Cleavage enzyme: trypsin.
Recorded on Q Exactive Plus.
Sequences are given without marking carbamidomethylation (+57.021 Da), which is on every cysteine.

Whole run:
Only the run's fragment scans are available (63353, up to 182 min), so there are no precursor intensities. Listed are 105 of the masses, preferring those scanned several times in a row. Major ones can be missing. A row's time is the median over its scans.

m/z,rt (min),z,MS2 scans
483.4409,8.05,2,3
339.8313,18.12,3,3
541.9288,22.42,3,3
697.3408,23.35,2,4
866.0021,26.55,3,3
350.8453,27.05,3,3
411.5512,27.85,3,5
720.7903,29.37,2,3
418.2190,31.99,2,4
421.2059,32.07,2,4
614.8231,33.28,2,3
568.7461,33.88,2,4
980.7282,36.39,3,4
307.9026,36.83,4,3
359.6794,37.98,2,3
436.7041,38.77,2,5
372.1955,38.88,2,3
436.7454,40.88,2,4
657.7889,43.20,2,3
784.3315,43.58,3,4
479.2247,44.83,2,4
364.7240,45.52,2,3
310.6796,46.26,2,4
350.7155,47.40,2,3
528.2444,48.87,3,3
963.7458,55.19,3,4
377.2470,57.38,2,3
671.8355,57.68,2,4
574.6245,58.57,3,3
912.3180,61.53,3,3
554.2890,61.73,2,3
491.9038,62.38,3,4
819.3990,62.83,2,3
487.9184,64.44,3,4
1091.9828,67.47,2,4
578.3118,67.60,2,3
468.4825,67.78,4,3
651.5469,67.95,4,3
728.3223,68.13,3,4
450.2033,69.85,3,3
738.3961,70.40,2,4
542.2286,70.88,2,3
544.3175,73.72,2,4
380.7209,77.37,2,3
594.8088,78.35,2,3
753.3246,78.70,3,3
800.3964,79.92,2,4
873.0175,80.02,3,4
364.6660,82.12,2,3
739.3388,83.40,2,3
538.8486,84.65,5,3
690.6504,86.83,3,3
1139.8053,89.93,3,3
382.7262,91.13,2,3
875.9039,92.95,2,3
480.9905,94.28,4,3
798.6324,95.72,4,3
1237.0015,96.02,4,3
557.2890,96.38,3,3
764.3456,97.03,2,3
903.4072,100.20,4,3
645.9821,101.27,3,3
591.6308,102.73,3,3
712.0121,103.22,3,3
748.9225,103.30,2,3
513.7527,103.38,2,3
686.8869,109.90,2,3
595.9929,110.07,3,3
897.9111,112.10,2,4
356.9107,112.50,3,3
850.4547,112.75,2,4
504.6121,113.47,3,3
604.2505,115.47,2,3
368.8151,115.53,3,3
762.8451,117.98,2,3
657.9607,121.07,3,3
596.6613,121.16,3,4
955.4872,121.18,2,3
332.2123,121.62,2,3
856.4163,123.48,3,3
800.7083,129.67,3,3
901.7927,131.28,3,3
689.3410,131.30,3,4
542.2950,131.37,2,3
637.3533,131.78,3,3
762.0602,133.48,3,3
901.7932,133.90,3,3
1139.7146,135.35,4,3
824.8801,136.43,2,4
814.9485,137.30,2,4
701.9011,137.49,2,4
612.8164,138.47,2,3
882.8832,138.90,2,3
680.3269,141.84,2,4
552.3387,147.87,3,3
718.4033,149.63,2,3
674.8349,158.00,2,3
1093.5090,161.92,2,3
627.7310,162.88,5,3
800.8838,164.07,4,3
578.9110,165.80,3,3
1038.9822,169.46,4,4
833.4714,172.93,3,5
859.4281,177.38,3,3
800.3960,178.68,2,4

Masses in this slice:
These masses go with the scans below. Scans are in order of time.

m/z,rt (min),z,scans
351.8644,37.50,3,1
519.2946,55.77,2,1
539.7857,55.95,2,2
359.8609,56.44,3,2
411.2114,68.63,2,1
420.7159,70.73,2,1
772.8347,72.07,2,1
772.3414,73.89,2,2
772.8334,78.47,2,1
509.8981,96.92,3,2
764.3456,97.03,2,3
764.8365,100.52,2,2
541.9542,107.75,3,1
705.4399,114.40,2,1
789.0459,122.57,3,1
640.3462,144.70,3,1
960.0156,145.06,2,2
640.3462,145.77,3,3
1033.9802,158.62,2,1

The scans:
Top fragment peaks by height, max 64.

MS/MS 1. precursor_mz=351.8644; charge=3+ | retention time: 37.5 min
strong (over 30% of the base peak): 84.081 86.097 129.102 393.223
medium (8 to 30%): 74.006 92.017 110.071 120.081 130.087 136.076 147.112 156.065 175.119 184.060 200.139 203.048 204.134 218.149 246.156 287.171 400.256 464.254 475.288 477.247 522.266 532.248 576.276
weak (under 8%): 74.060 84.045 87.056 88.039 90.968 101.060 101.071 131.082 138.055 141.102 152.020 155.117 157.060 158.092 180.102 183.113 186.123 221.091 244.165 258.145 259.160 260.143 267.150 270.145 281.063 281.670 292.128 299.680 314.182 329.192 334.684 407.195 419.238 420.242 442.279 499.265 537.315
Best hit: GKQYLIM(ox)GK (prob. 98%)
Assigned peaks: y1^2 at 74.060; imm. Q-17 at 84.045; imm. K-17 at 84.081; imm. L/I at 86.097; imm. Q at 101.071; y1-18 at 129.102; y1-17 at 130.087; imm. Y at 136.076; y1 at 147.112; b2 at 186.123; y2 at 204.134; y3-64 at 287.171; b3 at 314.182; y4-64 at 400.256; y4 at 464.254; b4 at 477.247

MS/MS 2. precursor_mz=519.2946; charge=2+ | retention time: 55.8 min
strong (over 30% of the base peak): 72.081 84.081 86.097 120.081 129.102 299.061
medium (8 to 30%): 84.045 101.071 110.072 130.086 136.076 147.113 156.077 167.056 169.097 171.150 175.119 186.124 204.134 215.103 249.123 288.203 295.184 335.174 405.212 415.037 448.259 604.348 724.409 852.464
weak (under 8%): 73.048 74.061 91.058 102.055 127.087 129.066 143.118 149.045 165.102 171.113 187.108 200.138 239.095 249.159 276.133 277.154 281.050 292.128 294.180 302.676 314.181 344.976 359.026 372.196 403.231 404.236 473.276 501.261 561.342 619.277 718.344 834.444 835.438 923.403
Compared with scan 1, the neutral mass is about 16.00 Da lighter. Shared peaks include scan 1's b2, b3, y1 and y2. Moved by the same mass: scan 1's y4 to 448.259.
Best hit: GKQYLIMGK (prob. 99%)
Assigned peaks: imm. Q-17 at 84.045; imm. K-17 at 84.081; imm. L/I at 86.097; imm. Q at 101.071; y1-18 at 129.102; y1-17 at 130.086; imm. Y at 136.076; y1 at 147.113; b2-17 at 169.097; b2 at 186.124; y2-17 at 187.108; y2 at 204.134; b3 at 314.181; y3 at 335.174; int(QYL) at 405.212; y4 at 448.259; y5 at 561.342; y6 at 724.409; y7-17 at 835.438; y7 at 852.464

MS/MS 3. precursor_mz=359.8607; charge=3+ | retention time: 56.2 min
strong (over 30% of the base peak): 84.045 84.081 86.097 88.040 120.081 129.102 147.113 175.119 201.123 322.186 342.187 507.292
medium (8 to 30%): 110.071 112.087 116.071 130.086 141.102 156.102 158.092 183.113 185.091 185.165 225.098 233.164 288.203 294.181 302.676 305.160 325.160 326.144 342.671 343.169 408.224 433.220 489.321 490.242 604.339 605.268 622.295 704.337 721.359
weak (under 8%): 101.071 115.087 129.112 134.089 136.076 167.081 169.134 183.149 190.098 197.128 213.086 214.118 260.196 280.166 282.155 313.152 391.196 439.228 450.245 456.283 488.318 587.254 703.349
Best hit: DIKVDGQFR (prob. 99%)
Assigned peaks: imm. Q-17 at 84.045; imm. K-17 at 84.081; imm. L/I at 86.097; a1 at 88.040; imm. Q at 101.071; imm. R-17 at 112.087; imm. F at 120.081; imm. R at 129.112; y1-17 at 158.092; y1 at 175.119; a2 at 201.123; y2-17 at 305.160; y2 at 322.186; y3-17 at 433.220; y3 at 450.245; b4 at 456.283; y4-17 at 490.242; y5-17 at 605.268; y5 at 622.295; y6-18 at 703.349; y6-17 at 704.337; y6 at 721.359

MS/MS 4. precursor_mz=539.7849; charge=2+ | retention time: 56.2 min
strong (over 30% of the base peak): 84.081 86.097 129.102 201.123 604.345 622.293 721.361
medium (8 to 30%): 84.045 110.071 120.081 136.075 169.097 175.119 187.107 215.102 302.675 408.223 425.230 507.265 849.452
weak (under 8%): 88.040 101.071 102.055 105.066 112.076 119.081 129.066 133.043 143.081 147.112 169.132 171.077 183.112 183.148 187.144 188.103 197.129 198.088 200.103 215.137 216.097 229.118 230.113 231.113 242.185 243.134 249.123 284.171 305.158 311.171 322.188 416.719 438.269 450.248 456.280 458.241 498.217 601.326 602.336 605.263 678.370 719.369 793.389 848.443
Best hit: DIKVDGQFR selected as M+1 (prob. 90%)
Assigned peaks: imm. Q-17 at 84.045; imm. K-17 at 84.081; imm. L/I at 86.097; a1 at 88.040; imm. Q at 101.071; imm. F at 120.081; y1 at 175.119; a2 at 201.123; b2 at 229.118; y2-17 at 305.158; y2 at 322.188; y7-17^2 at 416.719; y7^2 at 425.230; b4-18 at 438.269; y3 at 450.248; b4 at 456.280; y4 at 507.265; y5-17 at 605.263; y5 at 622.293; y6 at 721.361; y7 at 849.452

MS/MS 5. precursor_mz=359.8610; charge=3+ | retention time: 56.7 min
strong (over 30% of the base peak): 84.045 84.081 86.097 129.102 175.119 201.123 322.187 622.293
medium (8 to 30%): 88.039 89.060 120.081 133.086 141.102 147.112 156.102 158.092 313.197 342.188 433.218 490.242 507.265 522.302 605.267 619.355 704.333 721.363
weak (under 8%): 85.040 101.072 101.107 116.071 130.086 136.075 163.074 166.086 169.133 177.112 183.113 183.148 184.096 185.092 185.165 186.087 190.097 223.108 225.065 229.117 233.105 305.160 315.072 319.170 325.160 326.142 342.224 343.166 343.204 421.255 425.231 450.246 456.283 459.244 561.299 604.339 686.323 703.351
Same precursor as scan 3. The peaks in common include scan 3's b4, y1, y2, y3, y5 and y6.
Best hit: DIKVDGQFR (prob. 99%)
Assigned peaks: imm. Q-17 at 84.045; imm. K-17 at 84.081; imm. L/I at 86.097; a1 at 88.039; imm. Q at 101.072; imm. K at 101.107; imm. F at 120.081; y1-17 at 158.092; y1 at 175.119; int(GQ) at 186.087; a2 at 201.123; b2 at 229.117; y2-17 at 305.160; y2 at 322.187; y7^2 at 425.231; y3-17 at 433.218; y3 at 450.246; b4 at 456.283; y4-17 at 490.242; y4 at 507.265; y5-17 at 605.267; y5 at 622.293; y6-18 at 703.351; y6-17 at 704.333; y6 at 721.363

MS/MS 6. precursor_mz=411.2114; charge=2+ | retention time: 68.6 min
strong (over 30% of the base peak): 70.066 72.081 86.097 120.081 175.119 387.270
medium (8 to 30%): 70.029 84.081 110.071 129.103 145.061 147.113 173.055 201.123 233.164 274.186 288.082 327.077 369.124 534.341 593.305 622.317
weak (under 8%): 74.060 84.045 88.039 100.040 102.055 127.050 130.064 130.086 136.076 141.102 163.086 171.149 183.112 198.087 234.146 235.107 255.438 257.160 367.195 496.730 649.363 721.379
Best hit: DGDFLVR (prob. 99%)
Assigned peaks: imm. V at 72.081; imm. L/I at 86.097; a1 at 88.039; imm. F at 120.081; a2 at 145.061; b2 at 173.055; y1 at 175.119; y2-17 at 257.160; y2 at 274.186; b3 at 288.082; y3 at 387.270; y4 at 534.341; y5 at 649.363

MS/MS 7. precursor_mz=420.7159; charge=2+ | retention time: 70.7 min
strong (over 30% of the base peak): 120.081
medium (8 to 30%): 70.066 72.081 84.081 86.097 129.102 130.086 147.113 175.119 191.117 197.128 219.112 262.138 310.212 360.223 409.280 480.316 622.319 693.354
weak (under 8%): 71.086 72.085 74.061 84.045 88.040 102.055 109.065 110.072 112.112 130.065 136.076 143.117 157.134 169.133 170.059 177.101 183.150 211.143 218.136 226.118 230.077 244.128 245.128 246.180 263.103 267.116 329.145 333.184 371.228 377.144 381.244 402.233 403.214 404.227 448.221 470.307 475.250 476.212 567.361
Best hit: FAFDGGVK (prob. 99%)
Assigned peaks: imm. V at 72.081; imm. K-17 at 84.081; imm. D at 88.040; imm. F at 120.081; y1-18 at 129.102; y1-17 at 130.086; y1 at 147.113; a2 at 191.117; b2 at 219.112; int(DGG) at 230.077; y2 at 246.180; int(FD) at 263.103; int(DGGV) at 329.145; y4 at 360.223; int(FDGG) at 377.144; y5 at 475.250; y6 at 622.319; y7 at 693.354

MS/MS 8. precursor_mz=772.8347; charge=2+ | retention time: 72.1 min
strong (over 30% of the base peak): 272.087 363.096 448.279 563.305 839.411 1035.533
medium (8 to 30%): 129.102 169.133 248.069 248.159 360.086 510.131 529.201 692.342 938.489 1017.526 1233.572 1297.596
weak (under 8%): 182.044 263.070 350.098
Best hit: SCDM(ox)PVFEN(deam)SITK (prob. 98%)
Assigned peaks: y1-18 at 129.102; b2 at 248.069; y2 at 248.159; int(DM(ox)) at 263.070; b3 at 363.096; y4 at 448.279; b4 at 510.131; y5 at 563.305; y6 at 692.342; y7 at 839.411; y8 at 938.489; y9-18 at 1017.526; y9 at 1035.533; y11 at 1297.596

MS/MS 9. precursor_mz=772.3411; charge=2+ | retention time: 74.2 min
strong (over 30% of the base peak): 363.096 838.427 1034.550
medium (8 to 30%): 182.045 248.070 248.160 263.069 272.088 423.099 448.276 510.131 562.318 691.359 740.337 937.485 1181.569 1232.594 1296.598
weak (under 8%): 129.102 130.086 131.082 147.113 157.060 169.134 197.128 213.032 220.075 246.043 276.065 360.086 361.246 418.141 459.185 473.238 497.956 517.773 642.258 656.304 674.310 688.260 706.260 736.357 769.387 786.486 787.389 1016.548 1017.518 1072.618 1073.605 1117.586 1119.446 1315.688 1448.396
Against scan 8, this peptide measures about 0.99 Da lighter. Shared peaks include scan 8's b2, b3, b4, y2 and y4. Moved by the same mass: that scan's y5 to 562.318, y6 to 691.359, y7 to 838.427, y9 to 1034.550, y11 to 1296.598.
Best hit: SCDM(ox)PVFENSITK (prob. 99%)
Assigned peaks: y1-18 at 129.102; y1-17 at 130.086; y1 at 147.113; int(PV-28) at 169.134; int(PV) at 197.128; a2 at 220.075; b2 at 248.070; y2 at 248.160; int(DM(ox)) at 263.069; int(CD) at 276.065; y3 at 361.246; b3 at 363.096; int(CDM(ox)) at 423.099; y4 at 448.276; int(PVFE) at 473.238; b4 at 510.131; y9^2 at 517.773; y5 at 562.318; b6-64 at 642.258; int(PVFENS) at 674.310; y6 at 691.359; b6 at 706.260; precursor-64^2 at 740.337; y7 at 838.427; y9-18 at 1016.548; y9-17 at 1017.518; y9 at 1034.550; y10-64 at 1117.586; b10-64 at 1119.446; y11 at 1296.598

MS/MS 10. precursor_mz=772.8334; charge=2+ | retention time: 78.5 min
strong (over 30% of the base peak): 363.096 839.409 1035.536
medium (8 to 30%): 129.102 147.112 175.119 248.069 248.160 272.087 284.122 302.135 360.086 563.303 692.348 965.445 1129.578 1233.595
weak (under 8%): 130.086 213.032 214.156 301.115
The same precursor as scan 8, but 6 min later. Shared peaks include that scan's b2, b3, y2, y5, y6, y7 and y9.
Best hit: SCDM(ox)PVFEN(deam)SITK (prob. 95%)
Assigned peaks: y1-18 at 129.102; y1-17 at 130.086; y1 at 147.112; b2 at 248.069; y2 at 248.160; b3 at 363.096; y5 at 563.303; y6 at 692.348; y7 at 839.409; y9 at 1035.536; y11-64 at 1233.595

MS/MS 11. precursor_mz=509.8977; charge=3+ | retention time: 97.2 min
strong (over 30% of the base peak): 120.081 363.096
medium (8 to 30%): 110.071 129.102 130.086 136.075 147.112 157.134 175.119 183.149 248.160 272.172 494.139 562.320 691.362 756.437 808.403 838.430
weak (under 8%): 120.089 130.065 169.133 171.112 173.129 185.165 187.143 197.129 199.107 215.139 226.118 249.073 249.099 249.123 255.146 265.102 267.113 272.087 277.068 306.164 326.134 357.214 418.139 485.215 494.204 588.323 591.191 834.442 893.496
Compared with scan 9, this peptide measures about 16.00 Da lighter. The peaks in common include that scan's b3, y1, y2, y5, y6 and y7. Shifted by that mass: scan 9's b4 to 494.139.
Best hit: SCDMPVFENSITK (prob. 99%)
Assigned peaks: imm. F at 120.081; y1-18 at 129.102; y1-17 at 130.086; y1 at 147.112; int(PV-28) at 169.133; int(IT-28) at 187.143; int(PV) at 197.129; int(IT) at 215.139; y2 at 248.160; b3 at 363.096; b4 at 494.139; y5 at 562.320; b5 at 591.191; y6 at 691.362; y7 at 838.430

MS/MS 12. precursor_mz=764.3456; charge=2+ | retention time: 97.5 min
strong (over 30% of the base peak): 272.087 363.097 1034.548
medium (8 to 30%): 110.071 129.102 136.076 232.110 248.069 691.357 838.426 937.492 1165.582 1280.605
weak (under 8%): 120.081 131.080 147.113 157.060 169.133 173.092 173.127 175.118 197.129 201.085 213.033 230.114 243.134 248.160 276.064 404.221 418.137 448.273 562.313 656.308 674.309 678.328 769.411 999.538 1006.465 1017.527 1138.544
The same neutral mass as scan 11, at another charge and at about the same time. The peaks in common include scan 11's b3, y1, y2, y5, y6 and y7.
Best hit: SCDMPVFENSITK (prob. 99%)
Assigned peaks: imm. F at 120.081; y1-18 at 129.102; y1 at 147.113; int(PV-28) at 169.133; int(PV) at 197.129; b2 at 248.069; y2 at 248.160; int(CD) at 276.064; b3 at 363.097; y4 at 448.273; y5 at 562.313; int(PVFENS) at 674.309; y6 at 691.357; y7 at 838.426; y8 at 937.492; y9-17 at 1017.527; y9 at 1034.548; y10 at 1165.582; y11 at 1280.605

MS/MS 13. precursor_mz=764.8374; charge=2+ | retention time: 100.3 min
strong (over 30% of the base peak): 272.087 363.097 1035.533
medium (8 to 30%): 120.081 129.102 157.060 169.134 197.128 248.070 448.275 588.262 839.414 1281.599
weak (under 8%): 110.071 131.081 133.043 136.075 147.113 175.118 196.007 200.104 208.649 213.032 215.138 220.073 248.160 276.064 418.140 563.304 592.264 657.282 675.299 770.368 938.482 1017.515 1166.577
Against scan 12, the neutral mass is about 0.98 Da heavier. Recurring here: that scan's b2, b3, y1, y2 and y4. Moved by the same mass: that scan's y5 to 563.304, y7 to 839.414, y8 to 938.482, y9 to 1035.533, y10 to 1166.577.
Best hit: SCDMPVFEN(deam)SITK (prob. 99%)
Assigned peaks: imm. F at 120.081; y1-18 at 129.102; imm. C(cam) at 133.043; y1 at 147.113; int(PV-28) at 169.134; int(PV) at 197.128; int(IT) at 215.138; a2 at 220.073; b2 at 248.070; y2 at 248.160; int(CD) at 276.064; b3 at 363.097; y4 at 448.275; y5 at 563.304; int(PVFEN(deam)) at 588.262; int(PVFEN(deam)S) at 675.299; y7 at 839.414; y8 at 938.482; y9-18 at 1017.515; y9 at 1035.533; y10 at 1166.577; y11 at 1281.599

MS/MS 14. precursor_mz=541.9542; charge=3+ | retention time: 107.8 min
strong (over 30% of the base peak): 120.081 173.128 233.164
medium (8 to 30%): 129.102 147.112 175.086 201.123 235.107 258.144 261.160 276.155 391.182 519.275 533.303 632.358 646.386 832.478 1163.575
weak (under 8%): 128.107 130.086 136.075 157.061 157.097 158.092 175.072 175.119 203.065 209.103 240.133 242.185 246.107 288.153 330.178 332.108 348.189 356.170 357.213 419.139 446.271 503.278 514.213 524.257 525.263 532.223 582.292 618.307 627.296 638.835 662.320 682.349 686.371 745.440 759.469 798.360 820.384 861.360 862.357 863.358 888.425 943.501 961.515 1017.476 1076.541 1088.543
Best hit: FLSLSDESILKDEK (prob. 99%)
Assigned peaks: imm. F at 120.081; y1-18 at 129.102; y1-17 at 130.086; y1 at 147.112; int(LS-28) at 173.128; int(SD-28) at 175.072; int(LS) at 201.123; int(SD) at 203.065; a2 at 233.164; int(LK) at 242.185; y2-18 at 258.144; b2 at 261.160; y2 at 276.155; int(SLS) at 288.153; b3-18 at 330.178; int(SDE) at 332.108; b3 at 348.189; int(LKD) at 357.213; y3 at 391.182; int(SDES) at 419.139; y4 at 519.275; y10^2 at 582.292; y5 at 632.358; y11^2 at 638.835; y12^2 at 682.349; y6 at 745.440; y7 at 832.478; y8-18 at 943.501; y8 at 961.515; y9 at 1076.541; y10 at 1163.575

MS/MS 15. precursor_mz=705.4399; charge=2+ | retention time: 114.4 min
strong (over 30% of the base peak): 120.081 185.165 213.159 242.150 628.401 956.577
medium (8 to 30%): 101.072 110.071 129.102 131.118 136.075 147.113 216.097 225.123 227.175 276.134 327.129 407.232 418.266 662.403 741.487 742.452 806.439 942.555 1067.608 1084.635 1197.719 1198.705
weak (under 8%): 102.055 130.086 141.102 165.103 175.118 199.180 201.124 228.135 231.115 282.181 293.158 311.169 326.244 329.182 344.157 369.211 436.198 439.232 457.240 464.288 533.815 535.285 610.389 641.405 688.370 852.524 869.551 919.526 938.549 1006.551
Best hit: VIIQSQLPIGTLK (prob. 99%)
Assigned peaks: imm. Q at 101.072; y1-18 at 129.102; y1-17 at 130.086; y1 at 147.113; a2 at 185.165; int(II-28) at 199.180; b2 at 213.159; int(QS) at 216.097; int(II) at 227.175; int(IQ) at 242.150; int(IQS-18) at 311.169; b3 at 326.244; int(IQS) at 329.182; int(QSQ) at 344.157; int(PIGT) at 369.211; y4 at 418.266; int(IQSQ) at 457.240; y10-18^2 at 533.815; y6-18 at 610.389; y6 at 628.401; y7 at 741.487; y8-17 at 852.524; y8 at 869.551; y9 at 956.577; y10-17 at 1067.608; y10 at 1084.635; y11 at 1197.719
Apparently also in the isolation window: GAFQSLTGLQM(ox)LK [z=2] - b3 at 276.134; y3 at 407.232; y7 at 806.439; y8 at 919.526

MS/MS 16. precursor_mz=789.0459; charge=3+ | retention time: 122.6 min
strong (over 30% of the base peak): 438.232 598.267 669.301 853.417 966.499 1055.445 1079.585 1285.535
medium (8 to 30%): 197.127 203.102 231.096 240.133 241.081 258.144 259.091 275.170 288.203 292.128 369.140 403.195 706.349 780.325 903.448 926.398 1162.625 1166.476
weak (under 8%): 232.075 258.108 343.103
Best hit: TGAHPIEFILTEEEQACYQK selected as M+1 (prob. 99%)
Assigned peaks: int(TE-28) at 203.102; int(TE) at 231.096; int(AC) at 232.075; int(EE-18) at 241.081; int(EQ) at 258.108; y2-17 at 258.144; int(EE) at 259.091; y2 at 275.170; int(YQ) at 292.128; y3 at 438.232; y4 at 598.267; y5 at 669.301; b7 at 706.349; y6-17 at 780.325; b8 at 853.417; y7 at 926.398; b9 at 966.499; y8 at 1055.445; b10 at 1079.585; b11-18 at 1162.625; y9-18 at 1166.476; y10 at 1285.535

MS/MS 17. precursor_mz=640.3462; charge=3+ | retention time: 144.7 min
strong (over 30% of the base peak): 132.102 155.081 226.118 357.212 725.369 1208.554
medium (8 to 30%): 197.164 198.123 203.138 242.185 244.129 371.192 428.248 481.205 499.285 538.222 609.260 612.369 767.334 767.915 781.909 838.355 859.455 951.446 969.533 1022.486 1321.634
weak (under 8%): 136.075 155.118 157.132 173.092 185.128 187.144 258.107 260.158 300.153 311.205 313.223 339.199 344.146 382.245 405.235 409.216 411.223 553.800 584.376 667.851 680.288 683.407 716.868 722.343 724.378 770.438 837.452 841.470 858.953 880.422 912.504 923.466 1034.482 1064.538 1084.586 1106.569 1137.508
Best hit: KIADALASAAGHLDDLPGAL (prob. 99%)
Assigned peaks: y1 at 132.102; int(PG) at 155.081; y2-18 at 185.128; y2 at 203.138; int(PGA) at 226.118; b2 at 242.185; int(ADA) at 258.107; y3 at 260.158; int(IAD) at 300.153; b3 at 313.223; y4-18 at 339.199; int(LDD) at 344.146; y4 at 357.212; int(IADA) at 371.192; b4-17 at 411.223; b4 at 428.248; int(HLDD) at 481.205; b5 at 499.285; b12^2 at 553.800; a6 at 584.376; b6 at 612.369; b14^2 at 667.851; b7 at 683.407; b15^2 at 725.369; b8 at 770.438; b16^2 at 781.909; b9 at 841.470; b18^2 at 858.953; b18^2+i at 859.455; b10 at 912.504; b11 at 969.533

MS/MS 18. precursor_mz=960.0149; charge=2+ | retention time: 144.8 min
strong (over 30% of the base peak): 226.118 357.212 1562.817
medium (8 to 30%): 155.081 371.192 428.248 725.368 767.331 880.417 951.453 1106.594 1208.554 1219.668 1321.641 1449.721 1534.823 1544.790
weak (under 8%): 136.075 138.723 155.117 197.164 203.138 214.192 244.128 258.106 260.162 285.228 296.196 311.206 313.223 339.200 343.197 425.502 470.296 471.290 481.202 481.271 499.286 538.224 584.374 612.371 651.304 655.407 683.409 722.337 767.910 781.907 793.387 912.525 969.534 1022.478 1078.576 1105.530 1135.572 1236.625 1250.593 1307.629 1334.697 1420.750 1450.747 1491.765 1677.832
The same neutral mass as scan 17, in a different charge state and at about the same time. Shared peaks include scan 17's b7, b10, b11, b15^2, b16^2, y2, y3 and y4.
Best hit: KIADALASAAGHLDDLPGAL (prob. 99%)
Assigned peaks: int(PG) at 155.081; y2 at 203.138; a2 at 214.192; int(PGA) at 226.118; int(ADA) at 258.106; y3 at 260.162; a3 at 285.228; b3-17 at 296.196; b3 at 313.223; y4-18 at 339.200; int(ALAS) at 343.197; y4 at 357.212; int(IADA) at 371.192; b4 at 428.248; y5 at 470.296; a5 at 471.290; int(HLDD) at 481.202; b5-18 at 481.271; b5 at 499.286; a6 at 584.374; b6 at 612.371; a7 at 655.407; b7 at 683.409; b15^2 at 725.368; b16^2 at 781.907; b10 at 912.525; b11 at 969.534; b12 at 1106.594; b13 at 1219.668; y13 at 1236.625; b14 at 1334.697; y15 at 1420.750; b15 at 1449.721; y16 at 1491.765; a16 at 1534.823; b16-18 at 1544.790; b16 at 1562.817; y18 at 1677.832

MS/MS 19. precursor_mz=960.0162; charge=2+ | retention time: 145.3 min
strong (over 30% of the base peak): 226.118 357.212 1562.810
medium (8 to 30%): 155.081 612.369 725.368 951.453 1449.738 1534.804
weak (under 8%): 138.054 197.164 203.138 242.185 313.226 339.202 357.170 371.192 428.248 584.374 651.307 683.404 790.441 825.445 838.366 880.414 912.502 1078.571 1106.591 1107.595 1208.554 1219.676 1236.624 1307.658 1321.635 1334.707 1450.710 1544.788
The same neutral mass as scan 17, in a different charge state. The peaks in common include that scan's b3, b4, b6, b7, b10, b15^2, y2 and y4.
Best hit: KIADALASAAGHLDDLPGAL (prob. 99%)
Assigned peaks: int(PG) at 155.081; y2 at 203.138; int(PGA) at 226.118; b2 at 242.185; b3 at 313.226; y4-18 at 339.202; y4 at 357.212; int(IADA) at 371.192; b4 at 428.248; a6 at 584.374; b6 at 612.369; b7 at 683.404; b15^2 at 725.368; b10 at 912.502; b12 at 1106.591; b12+i at 1107.595; b13 at 1219.676; y13 at 1236.624; y14 at 1307.658; b14 at 1334.707; b15 at 1449.738; b16-18 at 1544.788; b16 at 1562.810

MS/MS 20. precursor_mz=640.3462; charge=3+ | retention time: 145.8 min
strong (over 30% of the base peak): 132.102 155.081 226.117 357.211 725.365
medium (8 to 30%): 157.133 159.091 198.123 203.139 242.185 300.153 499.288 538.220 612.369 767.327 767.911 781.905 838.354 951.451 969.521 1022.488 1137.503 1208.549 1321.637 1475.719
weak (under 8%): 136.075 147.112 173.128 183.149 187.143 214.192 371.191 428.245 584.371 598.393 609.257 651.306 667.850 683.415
The same precursor as scan 17. Recurring here: that scan's b7, b11, b14^2, b15^2, b16^2, y1, y2 and y4.
Best hit: KIADALASAAGHLDDLPGAL (prob. 99%)
Assigned peaks: y1 at 132.102; int(PG) at 155.081; y2 at 203.139; a2 at 214.192; int(PGA) at 226.117; b2 at 242.185; int(IAD) at 300.153; y4 at 357.211; int(IADA) at 371.191; b4 at 428.245; b5 at 499.288; a6 at 584.371; b6 at 612.369; b14^2 at 667.850; b7 at 683.415; b15^2 at 725.365; b16^2 at 781.905; b11 at 969.521

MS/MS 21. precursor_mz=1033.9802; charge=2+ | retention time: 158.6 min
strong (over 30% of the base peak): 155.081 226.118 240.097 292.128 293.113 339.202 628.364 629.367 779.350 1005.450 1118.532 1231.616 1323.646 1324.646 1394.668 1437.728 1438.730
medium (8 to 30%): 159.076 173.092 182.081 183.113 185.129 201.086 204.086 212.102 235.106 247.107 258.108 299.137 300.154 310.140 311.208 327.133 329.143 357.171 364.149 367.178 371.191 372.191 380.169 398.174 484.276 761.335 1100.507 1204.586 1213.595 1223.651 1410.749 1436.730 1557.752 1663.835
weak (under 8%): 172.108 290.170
Best hit: HPYFYAPELLYYAEQY (prob. 99%)
Assigned peaks: y1 at 182.081; y2-18 at 292.128; y2-17 at 293.113; y2 at 310.140; int(YAE) at 364.149; b3-18 at 380.169; int(YYA) at 398.174; b6-18 at 761.335; b6 at 779.350; b8 at 1005.450; b9-18 at 1100.507; b9 at 1118.532; b10-18 at 1213.595; b10 at 1231.616; b11 at 1394.668; b12 at 1557.752

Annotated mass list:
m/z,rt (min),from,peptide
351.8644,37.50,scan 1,GKQYLIM(ox)GK
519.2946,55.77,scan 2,GKQYLIMGK
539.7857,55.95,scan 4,DIKVDGQFR selected as M+1
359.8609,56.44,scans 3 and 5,DIKVDGQFR
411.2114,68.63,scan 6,DGDFLVR
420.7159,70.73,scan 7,FAFDGGVK
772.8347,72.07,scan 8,SCDM(ox)PVFEN(deam)SITK
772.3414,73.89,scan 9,SCDM(ox)PVFENSITK
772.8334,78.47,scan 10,SCDM(ox)PVFEN(deam)SITK
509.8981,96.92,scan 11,SCDMPVFENSITK
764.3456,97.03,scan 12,SCDMPVFENSITK
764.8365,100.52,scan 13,SCDMPVFEN(deam)SITK
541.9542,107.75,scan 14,FLSLSDESILKDEK
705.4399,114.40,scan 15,VIIQSQLPIGTLK
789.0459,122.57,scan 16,TGAHPIEFILTEEEQACYQK selected as M+1
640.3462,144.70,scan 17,KIADALASAAGHLDDLPGAL
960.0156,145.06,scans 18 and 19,KIADALASAAGHLDDLPGAL
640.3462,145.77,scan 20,KIADALASAAGHLDDLPGAL
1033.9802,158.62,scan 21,HPYFYAPELLYYAEQY